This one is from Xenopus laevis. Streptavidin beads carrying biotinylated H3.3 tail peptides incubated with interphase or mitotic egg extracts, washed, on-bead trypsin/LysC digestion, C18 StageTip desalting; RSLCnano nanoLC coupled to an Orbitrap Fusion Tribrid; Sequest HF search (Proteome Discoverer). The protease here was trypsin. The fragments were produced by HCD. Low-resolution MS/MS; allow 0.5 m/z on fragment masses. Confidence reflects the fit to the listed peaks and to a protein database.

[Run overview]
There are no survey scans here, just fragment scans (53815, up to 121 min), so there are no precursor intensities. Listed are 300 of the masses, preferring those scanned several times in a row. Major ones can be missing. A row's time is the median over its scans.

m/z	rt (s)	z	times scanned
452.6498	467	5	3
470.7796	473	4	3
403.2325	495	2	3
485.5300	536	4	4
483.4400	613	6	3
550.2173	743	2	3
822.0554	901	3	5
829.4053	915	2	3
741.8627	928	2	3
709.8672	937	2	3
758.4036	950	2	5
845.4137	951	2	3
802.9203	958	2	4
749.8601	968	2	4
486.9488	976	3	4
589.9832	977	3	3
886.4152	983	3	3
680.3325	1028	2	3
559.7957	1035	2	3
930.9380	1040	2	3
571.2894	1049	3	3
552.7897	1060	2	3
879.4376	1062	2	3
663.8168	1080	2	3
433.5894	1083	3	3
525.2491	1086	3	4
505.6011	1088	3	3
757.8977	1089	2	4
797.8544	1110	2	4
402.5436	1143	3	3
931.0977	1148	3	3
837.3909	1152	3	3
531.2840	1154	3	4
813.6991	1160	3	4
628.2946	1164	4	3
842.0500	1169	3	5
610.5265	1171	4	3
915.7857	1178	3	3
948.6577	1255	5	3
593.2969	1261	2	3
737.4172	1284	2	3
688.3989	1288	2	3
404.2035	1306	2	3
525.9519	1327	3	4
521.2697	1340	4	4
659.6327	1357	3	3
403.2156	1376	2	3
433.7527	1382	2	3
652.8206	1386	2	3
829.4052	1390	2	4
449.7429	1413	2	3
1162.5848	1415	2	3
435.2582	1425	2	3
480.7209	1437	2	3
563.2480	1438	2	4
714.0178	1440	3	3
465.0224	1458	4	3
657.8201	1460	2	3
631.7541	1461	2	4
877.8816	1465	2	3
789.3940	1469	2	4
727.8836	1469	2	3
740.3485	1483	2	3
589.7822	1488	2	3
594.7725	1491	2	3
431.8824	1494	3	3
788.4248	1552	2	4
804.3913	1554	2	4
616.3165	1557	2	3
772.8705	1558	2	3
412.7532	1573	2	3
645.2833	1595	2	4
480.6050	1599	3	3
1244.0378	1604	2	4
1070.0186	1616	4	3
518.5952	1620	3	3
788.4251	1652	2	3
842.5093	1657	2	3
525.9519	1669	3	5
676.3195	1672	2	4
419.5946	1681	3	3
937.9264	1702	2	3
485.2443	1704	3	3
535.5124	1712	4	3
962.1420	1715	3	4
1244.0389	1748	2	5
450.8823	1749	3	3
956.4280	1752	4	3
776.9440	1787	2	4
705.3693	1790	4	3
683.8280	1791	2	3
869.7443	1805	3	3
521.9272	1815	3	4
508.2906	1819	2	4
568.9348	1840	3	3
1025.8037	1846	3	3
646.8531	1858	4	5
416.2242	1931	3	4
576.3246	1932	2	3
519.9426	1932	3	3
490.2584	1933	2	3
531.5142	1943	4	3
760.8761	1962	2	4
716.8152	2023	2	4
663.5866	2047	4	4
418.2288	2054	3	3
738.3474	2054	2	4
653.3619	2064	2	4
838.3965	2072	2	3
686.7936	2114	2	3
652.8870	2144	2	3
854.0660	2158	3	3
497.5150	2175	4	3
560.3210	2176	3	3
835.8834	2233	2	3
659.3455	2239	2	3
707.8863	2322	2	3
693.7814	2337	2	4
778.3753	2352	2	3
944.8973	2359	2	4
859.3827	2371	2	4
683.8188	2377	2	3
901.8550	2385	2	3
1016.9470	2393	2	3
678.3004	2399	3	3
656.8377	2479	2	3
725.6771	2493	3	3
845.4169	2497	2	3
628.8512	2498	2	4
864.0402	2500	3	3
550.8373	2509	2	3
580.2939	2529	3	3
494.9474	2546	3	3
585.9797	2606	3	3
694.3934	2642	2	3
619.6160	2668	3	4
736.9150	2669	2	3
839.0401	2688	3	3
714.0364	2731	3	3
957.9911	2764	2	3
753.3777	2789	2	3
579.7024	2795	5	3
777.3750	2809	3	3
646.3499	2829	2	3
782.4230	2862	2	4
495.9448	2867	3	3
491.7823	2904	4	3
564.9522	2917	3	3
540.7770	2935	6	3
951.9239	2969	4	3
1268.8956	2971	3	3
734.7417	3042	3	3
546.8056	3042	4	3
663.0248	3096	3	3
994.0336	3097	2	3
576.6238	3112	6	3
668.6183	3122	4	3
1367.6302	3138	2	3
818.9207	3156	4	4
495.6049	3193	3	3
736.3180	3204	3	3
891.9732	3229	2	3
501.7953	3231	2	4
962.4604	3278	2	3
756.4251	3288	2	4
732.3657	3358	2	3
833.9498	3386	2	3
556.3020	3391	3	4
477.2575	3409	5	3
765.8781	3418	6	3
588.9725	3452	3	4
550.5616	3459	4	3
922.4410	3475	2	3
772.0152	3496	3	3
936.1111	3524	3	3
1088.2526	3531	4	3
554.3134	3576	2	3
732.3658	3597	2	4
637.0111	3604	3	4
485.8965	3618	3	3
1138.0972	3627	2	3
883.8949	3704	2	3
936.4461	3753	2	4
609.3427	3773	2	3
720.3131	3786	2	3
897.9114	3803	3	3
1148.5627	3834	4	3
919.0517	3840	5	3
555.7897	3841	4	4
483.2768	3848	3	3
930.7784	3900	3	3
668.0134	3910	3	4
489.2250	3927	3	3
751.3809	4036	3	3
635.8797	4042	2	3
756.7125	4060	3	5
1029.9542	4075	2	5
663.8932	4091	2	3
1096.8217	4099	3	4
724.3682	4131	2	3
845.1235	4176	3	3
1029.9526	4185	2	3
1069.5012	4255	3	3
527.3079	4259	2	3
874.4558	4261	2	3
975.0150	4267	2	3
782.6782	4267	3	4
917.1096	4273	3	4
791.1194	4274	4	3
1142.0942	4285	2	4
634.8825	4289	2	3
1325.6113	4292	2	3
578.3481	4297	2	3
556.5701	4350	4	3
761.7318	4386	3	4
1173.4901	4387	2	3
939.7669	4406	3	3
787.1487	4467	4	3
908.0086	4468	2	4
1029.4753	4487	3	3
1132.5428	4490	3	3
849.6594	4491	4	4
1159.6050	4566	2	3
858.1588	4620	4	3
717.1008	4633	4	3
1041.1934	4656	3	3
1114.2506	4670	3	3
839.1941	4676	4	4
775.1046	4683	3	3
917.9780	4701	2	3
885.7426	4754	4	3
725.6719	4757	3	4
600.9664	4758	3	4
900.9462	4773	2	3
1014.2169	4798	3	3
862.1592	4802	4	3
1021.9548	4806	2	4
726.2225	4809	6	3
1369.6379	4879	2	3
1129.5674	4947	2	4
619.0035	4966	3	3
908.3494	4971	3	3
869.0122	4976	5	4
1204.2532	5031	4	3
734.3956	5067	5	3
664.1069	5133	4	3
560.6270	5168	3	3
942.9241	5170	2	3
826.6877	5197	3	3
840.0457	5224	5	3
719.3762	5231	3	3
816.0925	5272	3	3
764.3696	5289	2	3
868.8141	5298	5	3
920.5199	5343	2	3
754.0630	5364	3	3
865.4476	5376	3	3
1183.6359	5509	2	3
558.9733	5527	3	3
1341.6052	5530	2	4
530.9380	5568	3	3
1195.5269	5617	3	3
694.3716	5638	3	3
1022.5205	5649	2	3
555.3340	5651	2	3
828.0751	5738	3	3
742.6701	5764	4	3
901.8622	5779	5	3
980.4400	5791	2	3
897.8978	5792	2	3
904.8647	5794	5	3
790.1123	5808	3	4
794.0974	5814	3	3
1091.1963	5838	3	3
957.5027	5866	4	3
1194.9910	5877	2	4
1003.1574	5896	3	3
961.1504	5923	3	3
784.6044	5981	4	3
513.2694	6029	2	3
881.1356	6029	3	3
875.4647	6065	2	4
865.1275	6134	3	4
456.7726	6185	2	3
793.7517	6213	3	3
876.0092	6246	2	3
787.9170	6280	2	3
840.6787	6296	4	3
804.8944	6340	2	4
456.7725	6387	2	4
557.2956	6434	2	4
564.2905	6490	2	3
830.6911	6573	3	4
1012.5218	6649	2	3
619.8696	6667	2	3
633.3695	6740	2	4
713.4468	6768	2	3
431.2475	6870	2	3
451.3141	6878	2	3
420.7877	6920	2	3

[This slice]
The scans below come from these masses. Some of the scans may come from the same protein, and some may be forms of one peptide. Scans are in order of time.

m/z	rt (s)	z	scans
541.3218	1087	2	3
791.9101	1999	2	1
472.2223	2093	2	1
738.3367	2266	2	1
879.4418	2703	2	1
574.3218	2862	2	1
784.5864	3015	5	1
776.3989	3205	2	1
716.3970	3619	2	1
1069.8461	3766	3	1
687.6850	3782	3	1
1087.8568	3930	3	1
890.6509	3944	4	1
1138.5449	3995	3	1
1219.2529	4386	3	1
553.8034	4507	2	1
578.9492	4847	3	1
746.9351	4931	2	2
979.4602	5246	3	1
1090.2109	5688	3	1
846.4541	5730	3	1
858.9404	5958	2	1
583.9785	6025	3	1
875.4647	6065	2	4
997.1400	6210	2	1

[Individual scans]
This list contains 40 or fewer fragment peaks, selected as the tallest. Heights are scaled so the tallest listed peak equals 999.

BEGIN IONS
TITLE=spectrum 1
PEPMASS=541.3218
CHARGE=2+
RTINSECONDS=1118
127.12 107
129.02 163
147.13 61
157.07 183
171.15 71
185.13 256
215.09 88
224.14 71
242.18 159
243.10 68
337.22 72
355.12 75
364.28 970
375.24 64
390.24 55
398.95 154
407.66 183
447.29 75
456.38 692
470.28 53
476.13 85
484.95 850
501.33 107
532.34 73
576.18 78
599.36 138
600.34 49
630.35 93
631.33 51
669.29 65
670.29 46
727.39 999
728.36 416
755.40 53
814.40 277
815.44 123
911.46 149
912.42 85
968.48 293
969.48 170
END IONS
Peak annotations: nothing assigned
Peptide call: unassigned

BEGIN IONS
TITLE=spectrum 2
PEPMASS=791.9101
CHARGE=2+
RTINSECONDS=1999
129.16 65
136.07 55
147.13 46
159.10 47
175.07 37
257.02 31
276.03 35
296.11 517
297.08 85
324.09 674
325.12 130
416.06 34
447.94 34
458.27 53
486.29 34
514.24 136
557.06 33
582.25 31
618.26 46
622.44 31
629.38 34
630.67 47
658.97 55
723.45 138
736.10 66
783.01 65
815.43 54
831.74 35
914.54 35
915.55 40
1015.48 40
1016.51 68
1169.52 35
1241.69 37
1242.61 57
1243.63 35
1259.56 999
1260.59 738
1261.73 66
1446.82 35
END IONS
Peak annotations: y_1 (147.13) | y_5 (514.24) | y_6 (629.38) | y_8 (815.43) | y_9 (914.54) | y_10 (1015.48) | y_12 (1259.56) | y_13++ (723.45) | b_2 (324.09) | y_1-H2O (129.16) | y_12-H2O (1241.69) | y_12-NH3 (1242.61) | a_2 (296.11) | prec-H2O++ (783.01) | Imm-W (159.10) | y_12-NH3 13C (1243.63) | y_12 13C (1260.59)
Peptide call: HWPFTVVSDGGRPK
Match probability: 0.99
Alternatives: none in contention
Source protein: Heat shock 70 kDa protein (hspa8.L, Q7ZTK6)

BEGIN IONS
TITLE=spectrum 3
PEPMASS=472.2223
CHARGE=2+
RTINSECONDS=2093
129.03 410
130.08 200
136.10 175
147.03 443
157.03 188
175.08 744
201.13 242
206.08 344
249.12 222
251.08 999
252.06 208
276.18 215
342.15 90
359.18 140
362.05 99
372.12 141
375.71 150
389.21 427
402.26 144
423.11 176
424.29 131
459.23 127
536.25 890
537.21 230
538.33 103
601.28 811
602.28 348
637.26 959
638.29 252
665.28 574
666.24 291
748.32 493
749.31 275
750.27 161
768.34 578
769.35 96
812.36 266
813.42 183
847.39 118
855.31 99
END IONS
Peak annotations: y_1 (175.08) | y_2 (276.18) | y_3 (423.11) | y_4 (536.25) | y_5 (665.28) | y_6 (812.36) | y_1-H2O (157.03) | a_2 (251.08) | y_4 13C (537.21) | y_5 13C (666.24)
Peptide call: MFEIM[Oxidation]TR
Match probability: 0.99
Alternatives: none in contention
Source protein: Small ribosomal subunit protein eS1A (rps3a-a, Q801S3)

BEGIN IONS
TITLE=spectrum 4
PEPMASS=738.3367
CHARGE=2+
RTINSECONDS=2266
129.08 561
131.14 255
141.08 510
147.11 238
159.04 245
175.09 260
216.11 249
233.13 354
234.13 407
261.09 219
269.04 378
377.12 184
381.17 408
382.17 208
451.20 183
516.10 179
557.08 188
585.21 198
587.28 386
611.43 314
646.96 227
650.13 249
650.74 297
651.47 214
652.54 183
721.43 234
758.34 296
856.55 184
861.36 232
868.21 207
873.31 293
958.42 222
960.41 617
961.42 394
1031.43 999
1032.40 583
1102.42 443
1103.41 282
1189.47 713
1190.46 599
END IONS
Peak annotations: y_1 (147.11) | y_2 (234.13) | y_3 (381.17) | y_5 (611.43) | y_6 (758.34) | y_7 (873.31) | y_8 (960.41) | y_9 (1031.43) | y_10 (1102.42) | y_11 (1189.47) | b_2 (159.04) | y_1-H2O (129.08) | y_2-H2O (216.11) | b_2-H2O (141.08) | b_3-H2O (269.04) | b_7-H2O (585.21) | a_2 (131.14) | b_6 or y_9++ (516.10) | y_8 13C (961.42) | y_9 13C (1032.40) | y_10 13C (1103.41) | y_11 13C (1190.46)
Peptide call: GTQSAASDFTEFSK
Match probability: 0.99
Alternatives: none in contention
Source protein: Reticulon (XELAEV_18026089mg, A0A974HII8)

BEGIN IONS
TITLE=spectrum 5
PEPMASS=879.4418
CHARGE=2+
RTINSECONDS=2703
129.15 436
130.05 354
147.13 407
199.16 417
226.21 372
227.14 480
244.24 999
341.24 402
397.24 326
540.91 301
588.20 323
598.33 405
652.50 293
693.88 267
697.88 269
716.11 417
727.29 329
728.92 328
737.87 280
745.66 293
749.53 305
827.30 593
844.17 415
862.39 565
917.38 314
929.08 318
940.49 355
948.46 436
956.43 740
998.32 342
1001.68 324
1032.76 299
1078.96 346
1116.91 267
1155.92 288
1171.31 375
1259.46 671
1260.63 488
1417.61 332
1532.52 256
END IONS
Peak annotations: y_1 (147.13) | y_2 (244.24) | y_6 (598.33) | y_9 (827.30) | y_10 (956.43) | y_13 (1259.46) | y_15 (1417.61) | b_2 (227.14) | b_3 (341.24) | y_1-H2O (129.15) | y_2-H2O (226.21) | a_2 (199.16) | y_13 13C (1260.63)
Peptide call: LLNGTGDMETGAGPTVPK
Match probability: 0.99
Alternatives: none in contention
Source protein: GDT1 family protein (XELAEV_18005291mg, A0A974DWM6)

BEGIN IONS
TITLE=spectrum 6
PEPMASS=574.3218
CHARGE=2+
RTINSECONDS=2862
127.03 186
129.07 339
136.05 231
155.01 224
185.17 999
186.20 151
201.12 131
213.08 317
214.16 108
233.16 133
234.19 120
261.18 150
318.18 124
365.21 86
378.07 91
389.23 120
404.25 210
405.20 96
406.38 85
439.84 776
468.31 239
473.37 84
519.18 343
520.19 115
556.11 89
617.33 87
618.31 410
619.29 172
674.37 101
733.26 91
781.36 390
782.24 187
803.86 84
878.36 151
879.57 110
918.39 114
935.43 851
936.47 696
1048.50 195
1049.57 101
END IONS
Peak annotations: y_4 (404.25) | y_5 (519.18) | y_6 (618.31) | y_7 (781.36) | y_8 (878.36) | y_8++ (439.84) | y_9 (935.43) | y_9++ (468.31) | y_10 (1048.50) | b_2 (213.08) | y_1-H2O (129.07) | y_9-NH3 (918.39) | a_2 (185.17) | Imm-Y (136.05) | y_5 13C (520.19) | y_6 13C (619.29) | y_7 13C (782.24) | y_10 13C (1049.57)
Peptide call: VLGPYVDGLSK
Match probability: 0.99
Alternatives: none in contention
Source protein: Kinesin 13B (kif13b.L, B9UR70)

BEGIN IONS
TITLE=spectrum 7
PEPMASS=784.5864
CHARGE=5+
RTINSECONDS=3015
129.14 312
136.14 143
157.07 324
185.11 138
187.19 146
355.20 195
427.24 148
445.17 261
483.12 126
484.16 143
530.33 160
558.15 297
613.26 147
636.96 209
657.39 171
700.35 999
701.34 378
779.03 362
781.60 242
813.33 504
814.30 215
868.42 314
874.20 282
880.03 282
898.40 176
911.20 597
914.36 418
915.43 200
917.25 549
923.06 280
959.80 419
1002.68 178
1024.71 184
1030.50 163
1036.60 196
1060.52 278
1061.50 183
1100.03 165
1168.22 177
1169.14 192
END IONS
Peak annotations: y_3 (355.20) | y_4 (484.16) | y_5 (613.26) | y_6 (700.35) | y_7 (813.33) | y_8 (914.36) | b_2 (185.11) | b_9 (1060.52) | b_17+++ (657.39) | b_19++ (1100.03) | b_20++ (1168.22) | b_20+++ (779.03) | b_23+++ (874.20) | b_25+++ (959.80) | b_26+++ (1002.68) | y_1-H2O (129.14) | b_5-NH3 (558.15) | a_2 (157.07) | Imm-Y (136.14) | y_6 13C (701.34) | y_7 13C (814.30) | y_8 13C (915.43) | b_9 13C (1061.50)
Peptide call: ALDQFKEEVIFSDKGYVVEHPTSQQETISEEHAK
Match probability: 0.90
Alternatives: none in contention
Source protein: Reticulon (XELAEV_18026089mg, A0A974HII8)

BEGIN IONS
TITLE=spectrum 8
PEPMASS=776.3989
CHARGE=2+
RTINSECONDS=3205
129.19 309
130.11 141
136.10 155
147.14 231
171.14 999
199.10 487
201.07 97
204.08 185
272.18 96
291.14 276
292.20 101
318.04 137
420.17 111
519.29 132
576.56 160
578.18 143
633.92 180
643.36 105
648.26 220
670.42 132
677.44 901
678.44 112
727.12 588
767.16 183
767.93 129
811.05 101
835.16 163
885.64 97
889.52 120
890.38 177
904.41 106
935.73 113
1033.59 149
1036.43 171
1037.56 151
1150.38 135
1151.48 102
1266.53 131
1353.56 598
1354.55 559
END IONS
Peak annotations: y_1 (147.14) | y_2 (204.08) | y_3 (291.14) | y_4 (420.17) | y_5 (519.29) | y_6 (648.26) | y_8 (889.52) | y_9 (1036.43) | y_10++ (576.56) | y_11 (1266.53) | y_11++ (633.92) | y_12 (1353.56) | y_12++ (677.44) | y_13++ (727.12) | b_2 (199.10) | b_8 (904.41) | b_9 (1033.59) | y_1-H2O (129.19) | a_2 (171.14) | prec-H2O++ (767.16) | y_12 13C (1354.55)
Peptide call: VVSDDFLKEVESGK
Match probability: 0.99
Alternatives: none in contention
Source protein: Poly [ADP-ribose] polymerase 1 (parp1, P31669)

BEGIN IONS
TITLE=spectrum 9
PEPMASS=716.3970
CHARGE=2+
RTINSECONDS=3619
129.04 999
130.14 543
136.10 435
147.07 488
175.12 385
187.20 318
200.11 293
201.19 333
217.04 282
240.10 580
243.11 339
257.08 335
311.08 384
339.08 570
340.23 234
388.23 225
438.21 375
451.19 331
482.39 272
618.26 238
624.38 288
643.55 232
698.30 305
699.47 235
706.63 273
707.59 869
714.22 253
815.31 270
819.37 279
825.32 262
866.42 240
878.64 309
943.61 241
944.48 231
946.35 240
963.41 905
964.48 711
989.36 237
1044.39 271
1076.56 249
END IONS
Peak annotations: y_1 (147.07) | y_3 (438.21) | y_7 (866.42) | y_8 (963.41) | y_8++ (482.39) | y_9 (1076.56) | b_2 (257.08) | y_1-H2O (129.04) | y_8-NH3 (946.35) | y_11-H2O++ (643.55) | b_2-NH3 (240.10) | b_3-NH3 (339.08) | b_4-H2O (451.19) | prec-H2O++ (707.59) | Imm-Y (136.10) | y_8 13C (964.48)
Peptide call: QQVLPLDSIYQK
Match probability: 0.90
Alternatives: none in contention
Source protein: Structural maintenance of chromosomes flexible hinge domain-containing protein 1 (smchd1.L, A0A1L8FYP6)

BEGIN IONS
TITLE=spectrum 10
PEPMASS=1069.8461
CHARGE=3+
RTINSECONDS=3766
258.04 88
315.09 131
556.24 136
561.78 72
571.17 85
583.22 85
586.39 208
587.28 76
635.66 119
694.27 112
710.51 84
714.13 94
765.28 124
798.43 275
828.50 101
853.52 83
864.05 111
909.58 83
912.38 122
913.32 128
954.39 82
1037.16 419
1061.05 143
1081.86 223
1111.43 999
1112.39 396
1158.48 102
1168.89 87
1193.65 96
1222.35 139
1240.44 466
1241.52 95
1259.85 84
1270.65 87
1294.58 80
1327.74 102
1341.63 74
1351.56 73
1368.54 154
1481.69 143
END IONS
Peak annotations: y_5 (583.22) | y_7 (798.43) | y_8 (913.32) | y_10 (1111.43) | y_10++ (556.24) | y_11 (1240.44) | y_12 (1368.54) | y_13 (1481.69) | y_23++ (1222.35) | b_6 (694.27) | b_7 (765.28) | b_8 (912.38) | b_12 (1270.65) | b_12++ (635.66) | b_13 (1341.63) | b_16++ (828.50) | b_17++ (864.05) | y_3-H2O (315.09) | y_12-NH3 (1351.56) | y_10 13C (1112.39) | y_11 13C (1241.52)
Peptide call: EHVQTVAFSTGLAANEALQEPTDNTYSASR
Match probability: 0.90
Alternatives: none in contention
Source protein: Reticulon (XELAEV_18026089mg, A0A974HII8)

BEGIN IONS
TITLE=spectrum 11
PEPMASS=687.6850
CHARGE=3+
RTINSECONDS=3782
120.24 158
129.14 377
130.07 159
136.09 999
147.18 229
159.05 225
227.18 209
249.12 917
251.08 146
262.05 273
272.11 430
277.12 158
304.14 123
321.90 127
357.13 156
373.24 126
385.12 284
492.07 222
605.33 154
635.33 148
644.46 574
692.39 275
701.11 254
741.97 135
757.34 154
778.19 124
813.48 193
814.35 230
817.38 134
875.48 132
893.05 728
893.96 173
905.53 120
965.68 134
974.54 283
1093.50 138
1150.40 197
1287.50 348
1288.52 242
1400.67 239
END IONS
Peak annotations: y_1 (147.18) | y_2 (262.05) | y_4 (492.07) | y_5 (605.33) | y_6 (692.39) | y_10 (1150.40) | y_11 (1287.50) | y_11++ (644.46) | y_12 (1400.67) | y_12++ (701.11) | y_13++ (757.34) | y_14++ (814.35) | y_16++ (893.05) | y_17++ (974.54) | b_2 (277.12) | y_1-H2O (129.14) | y_3-H2O (373.24) | a_2 (249.12) | Imm-Y (136.09) | y_11 13C (1288.52)
Peptide call: IYSALILHDDEVSITEDK
Match probability: 0.99
Alternatives: none in contention
Source protein: Large ribosomal subunit protein P1 (rplp1.L, Q6P699)

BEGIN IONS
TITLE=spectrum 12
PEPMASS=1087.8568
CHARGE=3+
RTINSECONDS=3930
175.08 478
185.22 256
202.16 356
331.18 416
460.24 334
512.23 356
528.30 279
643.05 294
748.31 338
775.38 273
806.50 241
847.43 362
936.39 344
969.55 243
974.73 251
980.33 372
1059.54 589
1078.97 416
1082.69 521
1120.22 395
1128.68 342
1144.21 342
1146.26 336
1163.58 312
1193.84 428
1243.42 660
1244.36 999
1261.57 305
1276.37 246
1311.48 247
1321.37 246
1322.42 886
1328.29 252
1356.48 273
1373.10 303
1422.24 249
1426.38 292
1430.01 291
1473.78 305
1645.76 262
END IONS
Peak annotations: y_1 (175.08) | y_17++ (936.39) | y_20++ (1078.97) | y_23++ (1243.42) | y_25++ (1321.37) | y_26++ (1373.10) | y_27++ (1430.01) | y_28++ (1473.78) | b_2 (202.16) | b_8 (775.38) | b_2-NH3 (185.22) | y_12-H2O++ or b_13-H2O++ (643.05) | y_18++ or b_19++ (980.33)
Peptide call: SNISNCGVTVEVVSN[Deamidated]IPEDSQGAEDREALAR selected as M+1
Match probability: 0.60
Alternatives: SNISNCGVTVEVVSNIPEDSQ[Deamidated]GAEDREALAR selected as M+1 (0.20); SNISNCGVTVEVVSNIPEDSQGAEDREALAR selected as M+2 (0.10)
The extra dalton could be deamidation or an isotope peak.
Source protein: Kinesin 13B (kif13b.L, B9UR70)

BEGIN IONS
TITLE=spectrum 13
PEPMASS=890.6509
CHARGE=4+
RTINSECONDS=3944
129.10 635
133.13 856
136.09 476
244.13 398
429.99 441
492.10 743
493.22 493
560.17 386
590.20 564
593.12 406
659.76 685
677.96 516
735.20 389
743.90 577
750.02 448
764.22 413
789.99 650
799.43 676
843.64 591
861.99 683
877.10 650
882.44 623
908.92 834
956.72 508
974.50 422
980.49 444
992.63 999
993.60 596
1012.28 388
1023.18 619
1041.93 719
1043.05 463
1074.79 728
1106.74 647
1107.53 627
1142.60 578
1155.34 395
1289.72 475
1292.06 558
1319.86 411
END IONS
Peak annotations: y_1 (133.13) | y_6 (590.20) | b_11++ (659.76) | b_13++ (743.90) | b_18++ (992.63) | b_19++ (1041.93) | b_20++ (1106.74)
Peptide call: KEDLHPDQPEEPAAEEPAVEATESIEQVGDGEN
Match probability: 0.90
Alternatives: none in contention
Source protein: Gamma-synuclein (sncg.S, Q7SYT8)

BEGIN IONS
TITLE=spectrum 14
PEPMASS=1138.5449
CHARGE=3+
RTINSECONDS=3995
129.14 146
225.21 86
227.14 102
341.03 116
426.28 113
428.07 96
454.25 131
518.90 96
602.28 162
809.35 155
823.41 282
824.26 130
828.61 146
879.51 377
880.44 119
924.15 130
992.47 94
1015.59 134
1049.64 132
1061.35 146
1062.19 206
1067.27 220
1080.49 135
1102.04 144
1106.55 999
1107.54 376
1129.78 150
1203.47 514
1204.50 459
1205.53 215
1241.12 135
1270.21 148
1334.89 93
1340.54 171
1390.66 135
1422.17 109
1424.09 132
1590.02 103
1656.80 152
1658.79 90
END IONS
Peak annotations: nothing assigned
Peptide call: not identified

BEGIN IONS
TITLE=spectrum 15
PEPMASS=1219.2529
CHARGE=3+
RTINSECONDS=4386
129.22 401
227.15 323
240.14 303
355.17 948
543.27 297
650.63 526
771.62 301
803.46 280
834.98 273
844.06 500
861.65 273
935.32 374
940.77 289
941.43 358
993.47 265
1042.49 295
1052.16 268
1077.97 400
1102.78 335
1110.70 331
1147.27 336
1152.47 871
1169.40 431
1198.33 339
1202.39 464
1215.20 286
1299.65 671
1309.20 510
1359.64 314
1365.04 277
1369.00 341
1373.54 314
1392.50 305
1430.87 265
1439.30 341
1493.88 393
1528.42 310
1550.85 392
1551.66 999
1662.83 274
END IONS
Peak annotations: y_7 (803.46) | y_12 (1202.39) | y_13 (1299.65) | y_15++ (771.62) | y_29++ (1550.85) | y_32+++ (1152.47) | b_14 (1528.42) | b_17++ (935.32) | b_26++ (1369.00) | y_10-H2O (1042.49) | b_21-H2O++ (1169.40) | y_18-H2O++ or y_26+++ (940.77)
Peptide call: AEPEKPPSYEEAVTEVLQDQDPAAAADLGDSKQR selected as M+1
Match probability: 0.60
Alternatives: none in contention
Source protein: Reticulon (XELAEV_18026089mg, A0A974HII8), if the peptide is right

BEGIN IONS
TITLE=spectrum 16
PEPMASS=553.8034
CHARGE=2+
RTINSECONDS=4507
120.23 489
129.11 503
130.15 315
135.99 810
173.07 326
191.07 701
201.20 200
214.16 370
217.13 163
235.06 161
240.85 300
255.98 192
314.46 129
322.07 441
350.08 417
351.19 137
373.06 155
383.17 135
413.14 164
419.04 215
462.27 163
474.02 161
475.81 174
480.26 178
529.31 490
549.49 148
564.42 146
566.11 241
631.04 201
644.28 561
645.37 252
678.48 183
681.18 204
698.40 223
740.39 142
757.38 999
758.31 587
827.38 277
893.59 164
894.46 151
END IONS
Peak annotations: y_2 (322.07) | y_3 (419.04) | y_4 (566.11) | y_5 (681.18) | y_7 (893.59) | b_2 (214.16) | Imm-F (120.23)
Peptide call: VNVIDFPFR
Match probability: 0.90
Alternatives: none in contention
Source protein: Structural maintenance of chromosomes flexible hinge domain-containing protein 1 (smchd1.L, A0A1L8FYP6)

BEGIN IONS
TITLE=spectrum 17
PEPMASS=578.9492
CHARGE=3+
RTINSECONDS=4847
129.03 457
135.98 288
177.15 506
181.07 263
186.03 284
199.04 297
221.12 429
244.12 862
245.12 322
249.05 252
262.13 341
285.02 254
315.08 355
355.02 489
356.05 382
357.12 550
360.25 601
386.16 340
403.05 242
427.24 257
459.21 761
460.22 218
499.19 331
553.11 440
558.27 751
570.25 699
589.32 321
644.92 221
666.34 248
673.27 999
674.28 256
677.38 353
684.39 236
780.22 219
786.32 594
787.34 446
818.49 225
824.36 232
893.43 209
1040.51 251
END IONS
Peak annotations: y_2 (262.13) | y_4 (553.11) | y_5 (666.34) | y_6 (780.22) | y_7 (893.43) | y_8 (1040.51) | y_9++ (589.32) | b_5 (558.27) | b_11++ (673.27) | y_1-H2O (129.03) | y_10-H2O++ (644.92) | b_7-H2O (824.36) | Imm-Y (135.98)
Peptide call: EDAIEHFLNLYQDK
Match probability: 0.99
Alternatives: none in contention
Source protein: Poly [ADP-ribose] polymerase 1 (parp1, P31669)

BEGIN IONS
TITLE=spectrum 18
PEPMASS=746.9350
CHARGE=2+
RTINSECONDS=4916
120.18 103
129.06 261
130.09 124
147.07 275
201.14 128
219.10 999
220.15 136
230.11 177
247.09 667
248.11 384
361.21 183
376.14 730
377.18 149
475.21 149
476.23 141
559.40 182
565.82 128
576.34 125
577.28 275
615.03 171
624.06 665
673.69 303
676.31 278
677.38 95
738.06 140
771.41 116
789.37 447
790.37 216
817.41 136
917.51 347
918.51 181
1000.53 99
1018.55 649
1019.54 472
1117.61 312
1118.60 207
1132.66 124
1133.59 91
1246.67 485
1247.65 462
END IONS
Peak annotations: y_1 (147.07) | y_3 (376.14) | y_4 (475.21) | y_10++ (576.34) | b_9 (1018.55) | b_10 (1117.61) | y_1-H2O (129.06) | y_2-H2O (230.11) | b_9-H2O (1000.53) | a_2 (201.14) | prec-H2O++ (738.06) | y_3 13C (377.18) | b_9 13C (1019.54) | b_10 13C (1118.60)
Peptide call: DLLYTDIALVKTK
Match probability: 0.80
Alternatives: none in contention
Source protein: MHC class II transactivator isoform X2 (ciita.S, A0A8J1LYD4), if the peptide is right

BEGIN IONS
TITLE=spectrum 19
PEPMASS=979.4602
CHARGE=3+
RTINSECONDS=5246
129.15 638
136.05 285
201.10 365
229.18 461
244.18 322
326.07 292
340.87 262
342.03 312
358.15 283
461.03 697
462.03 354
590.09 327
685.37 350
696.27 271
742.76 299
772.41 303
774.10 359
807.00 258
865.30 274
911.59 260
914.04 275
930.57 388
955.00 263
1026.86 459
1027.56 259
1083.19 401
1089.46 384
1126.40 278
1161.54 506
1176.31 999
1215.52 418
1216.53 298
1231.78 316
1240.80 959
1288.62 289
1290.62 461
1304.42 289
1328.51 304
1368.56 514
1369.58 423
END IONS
Peak annotations: y_2 (244.18) | y_10 (1215.52) | y_11 (1328.51) | y_17++ (1026.86) | y_18++ (1083.19) | y_20++ (1176.31) | y_21++ (1240.80) | b_2 (229.18) | b_3 (358.15) | b_7 (772.41) | y_1-H2O (129.15) | a_2 (201.10) | Imm-Y (136.05) | y_10 13C (1216.53)
Peptide call: LDEVEGEITSYQDEIENELENSRPK
Match probability: 0.90
Alternatives: none in contention
Source protein: Transcription factor IIIB 90 kDa subunit (brf1.L, Q63ZQ0)

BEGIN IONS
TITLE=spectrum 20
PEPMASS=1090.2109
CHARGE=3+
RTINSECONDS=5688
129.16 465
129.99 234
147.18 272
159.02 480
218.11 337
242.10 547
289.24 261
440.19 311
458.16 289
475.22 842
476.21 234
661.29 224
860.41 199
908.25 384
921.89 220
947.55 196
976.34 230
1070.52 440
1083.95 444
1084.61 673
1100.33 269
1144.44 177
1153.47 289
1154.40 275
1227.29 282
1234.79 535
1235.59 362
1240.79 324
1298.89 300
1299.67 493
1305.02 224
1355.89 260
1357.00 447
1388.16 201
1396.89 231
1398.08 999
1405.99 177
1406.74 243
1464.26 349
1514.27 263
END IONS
Peak annotations: nothing assigned
Peptide call: unassigned

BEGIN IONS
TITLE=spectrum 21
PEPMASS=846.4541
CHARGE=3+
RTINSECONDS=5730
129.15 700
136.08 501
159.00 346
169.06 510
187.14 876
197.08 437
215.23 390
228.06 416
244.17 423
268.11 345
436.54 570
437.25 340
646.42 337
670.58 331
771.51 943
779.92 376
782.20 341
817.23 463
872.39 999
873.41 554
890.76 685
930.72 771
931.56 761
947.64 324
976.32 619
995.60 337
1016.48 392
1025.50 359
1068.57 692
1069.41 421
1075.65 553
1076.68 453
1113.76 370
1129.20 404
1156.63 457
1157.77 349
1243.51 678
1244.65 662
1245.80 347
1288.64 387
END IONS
Peak annotations: y_9 (976.32) | y_10 (1075.65) | y_12 (1288.64) | y_17++ (930.72) | b_2 (215.23) | y_1-H2O (129.15) | a_2 (187.14) | y_10 13C (1076.68)
Peptide call: LTAGSTFPEFVVNVVSEDGSIIKK
Match probability: 0.90
Alternatives: none in contention
Source protein: Structural maintenance of chromosomes flexible hinge domain-containing protein 1 (smchd1.L, A0A1L8FYP6)

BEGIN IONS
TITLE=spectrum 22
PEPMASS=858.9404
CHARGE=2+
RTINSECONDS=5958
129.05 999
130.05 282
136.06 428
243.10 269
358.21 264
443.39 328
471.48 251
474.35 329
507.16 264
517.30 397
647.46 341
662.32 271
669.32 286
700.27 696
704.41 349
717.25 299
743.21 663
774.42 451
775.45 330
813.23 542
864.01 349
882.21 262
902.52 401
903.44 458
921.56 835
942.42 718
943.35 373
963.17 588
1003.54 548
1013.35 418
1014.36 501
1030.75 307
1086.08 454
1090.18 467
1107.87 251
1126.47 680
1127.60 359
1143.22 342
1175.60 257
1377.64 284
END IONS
Peak annotations: nothing assigned
Peptide call: no reliable match

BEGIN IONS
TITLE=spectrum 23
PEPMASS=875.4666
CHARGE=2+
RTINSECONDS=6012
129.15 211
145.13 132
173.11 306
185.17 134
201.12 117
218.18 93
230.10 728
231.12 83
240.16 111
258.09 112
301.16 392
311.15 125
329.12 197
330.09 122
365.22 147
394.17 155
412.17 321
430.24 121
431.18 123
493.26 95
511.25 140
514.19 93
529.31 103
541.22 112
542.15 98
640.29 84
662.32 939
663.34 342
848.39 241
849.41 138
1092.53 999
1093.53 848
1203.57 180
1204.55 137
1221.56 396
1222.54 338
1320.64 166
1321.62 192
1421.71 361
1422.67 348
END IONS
Peak annotations: y_2 (218.18) | y_3 (365.22) | y_6 (662.32) | y_7 (848.39) | y_9 (1092.53) | y_10 (1221.56) | y_11 (1320.64) | y_12 (1421.71) | b_2 (173.11) | b_3 (230.10) | b_4 (329.12) | b_5 (430.24) | b_6 (529.31) | y_2-NH3 (201.12) | y_10-H2O (1203.57) | b_4-H2O (311.15) | b_5-H2O (412.17) | b_6-H2O (511.25) | b_7-H2O (640.29) | a_2 (145.13) | a_4 (301.16) | y_6 13C (663.34) | y_7 13C (849.41) | y_9 13C (1093.53) | y_10 13C (1222.54) | y_12 13C (1422.67)
Peptide call: TAGVTVEPFWPSLFAK
Match probability: 0.99
Alternatives: none in contention
Source protein: Large ribosomal subunit protein P1 (rplp1.L, Q6P699)

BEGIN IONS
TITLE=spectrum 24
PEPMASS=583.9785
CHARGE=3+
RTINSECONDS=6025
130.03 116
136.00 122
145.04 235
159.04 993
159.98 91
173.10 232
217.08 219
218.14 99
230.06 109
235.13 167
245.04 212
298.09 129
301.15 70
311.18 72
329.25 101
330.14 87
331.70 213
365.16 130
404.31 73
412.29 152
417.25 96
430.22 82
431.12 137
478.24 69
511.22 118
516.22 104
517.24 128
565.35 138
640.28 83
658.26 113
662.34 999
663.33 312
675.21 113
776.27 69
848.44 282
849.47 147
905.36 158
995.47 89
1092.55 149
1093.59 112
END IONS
Same neutral mass as scan 23, at another charge and at about the same time. The peaks in common include scan 23's b_3, b_4, b_5, y_2, y_3, y_6, y_7 and y_9.
Peak annotations: y_2 (218.14) | y_3 (365.16) | y_4 (478.24) | y_5 (565.35) | y_6 (662.34) | y_6++ (331.70) | y_7 (848.44) | y_8 (995.47) | y_9 (1092.55) | b_2 (173.10) | b_3 (230.06) | b_4 (329.25) | b_5 (430.22) | b_7 (658.26) | y_1-NH3 (130.03) | b_4-H2O (311.18) | b_6-H2O (511.22) | b_7-H2O (640.28) | a_2 (145.04) | a_4 (301.15) | Imm-W (159.04) | y_6 13C (663.33) | y_7 13C (849.47) | y_9 13C (1093.59)
Peptide call: TAGVTVEPFWPSLFAK
Match probability: 0.99
Alternatives: none in contention
Source protein: Large ribosomal subunit protein P1 (rplp1.L, Q6P699)

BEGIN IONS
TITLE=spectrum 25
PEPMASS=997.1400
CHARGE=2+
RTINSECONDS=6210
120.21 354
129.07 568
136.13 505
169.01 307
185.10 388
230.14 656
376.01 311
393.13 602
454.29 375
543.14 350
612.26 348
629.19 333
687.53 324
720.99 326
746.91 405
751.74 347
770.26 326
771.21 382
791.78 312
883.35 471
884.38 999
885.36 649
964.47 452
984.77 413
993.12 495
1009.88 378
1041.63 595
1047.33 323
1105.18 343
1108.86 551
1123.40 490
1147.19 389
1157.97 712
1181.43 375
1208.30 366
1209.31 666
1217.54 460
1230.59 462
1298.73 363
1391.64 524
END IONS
Peak annotations: nothing assigned
Peptide call: no reliable match

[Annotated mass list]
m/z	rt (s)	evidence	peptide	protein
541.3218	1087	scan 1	no label	-
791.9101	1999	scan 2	HWPFTVVSDGGRPK	hspa8.L
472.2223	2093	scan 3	MFEIM[Oxidation]TR	rps3a-a
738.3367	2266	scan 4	GTQSAASDFTEFSK	Reticulon (A0A974HII8)
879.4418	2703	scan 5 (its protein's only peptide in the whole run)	LLNGTGDMETGAGPTVPK	GDT1 family protein (A0A974DWM6) (rests on one peptide)
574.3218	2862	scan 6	VLGPYVDGLSK	kif13b.L
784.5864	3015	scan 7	ALDQFKEEVIFSDKGYVVEHPTSQQETISEEHAK	Reticulon (A0A974HII8)
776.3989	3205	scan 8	VVSDDFLKEVESGK	parp1
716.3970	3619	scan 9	QQVLPLDSIYQK	smchd1.L
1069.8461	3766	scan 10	EHVQTVAFSTGLAANEALQEPTDNTYSASR	Reticulon (A0A974HII8)
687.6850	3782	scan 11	IYSALILHDDEVSITEDK	rplp1.L
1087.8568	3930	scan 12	SNISNCGVTVEVVSN[Deamidated]IPEDSQGAEDREALAR selected as M+1 (uncertain)	kif13b.L
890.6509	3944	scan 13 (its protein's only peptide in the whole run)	KEDLHPDQPEEPAAEEPAVEATESIEQVGDGEN	sncg.S (rests on one peptide)
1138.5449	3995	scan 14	no label	-
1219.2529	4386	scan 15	AEPEKPPSYEEAVTEVLQDQDPAAAADLGDSKQR selected as M+1 (uncertain)	Reticulon (A0A974HII8), if the peptide is right
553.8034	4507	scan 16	VNVIDFPFR	smchd1.L
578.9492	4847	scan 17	EDAIEHFLNLYQDK	parp1
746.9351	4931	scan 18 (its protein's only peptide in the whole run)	DLLYTDIALVKTK (uncertain)	ciita.S, if the peptide is right (rests on one peptide)
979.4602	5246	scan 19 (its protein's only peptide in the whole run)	LDEVEGEITSYQDEIENELENSRPK	brf1.L (rests on one peptide)
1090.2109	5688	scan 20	no label	-
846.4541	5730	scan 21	LTAGSTFPEFVVNVVSEDGSIIKK	smchd1.L
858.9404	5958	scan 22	no label	-
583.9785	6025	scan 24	TAGVTVEPFWPSLFAK	rplp1.L
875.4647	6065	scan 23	TAGVTVEPFWPSLFAK	rplp1.L
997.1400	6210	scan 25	no label	-

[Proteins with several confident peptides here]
- Scans 4, 7 and 10: 3 peptides of Reticulon (XELAEV_18026089mg, A0A974HII8). These scans cover residues 169-198, 208-241 and 574-587 of its 1024 residues. Scan 15 may belong here too.
- Scans 6 and 12: 2 peptides of Kinesin 13B (kif13b.L, B9UR70). These scans cover residues 178-188 and 1291-1321 of its 1937 residues.
- Scans 8 and 17: 2 peptides of Poly [ADP-ribose] polymerase 1 (parp1, P31669). These scans cover residues 437-450 and 591-604 of its 998 residues.
- Scans 9, 16 and 21: 3 peptides of Structural maintenance of chromosomes flexible hinge domain-containing protein 1 (smchd1.L, A0A1L8FYP6). These scans cover residues 1371-1394, 1547-1555 and 1761-1772 of its 1987 residues.
- Scans 11, 23 and 24: 2 peptides of Large ribosomal subunit protein P1 (rplp1.L, Q6P699). These scans cover residues 10-27 and 34-49 of its 113 residues.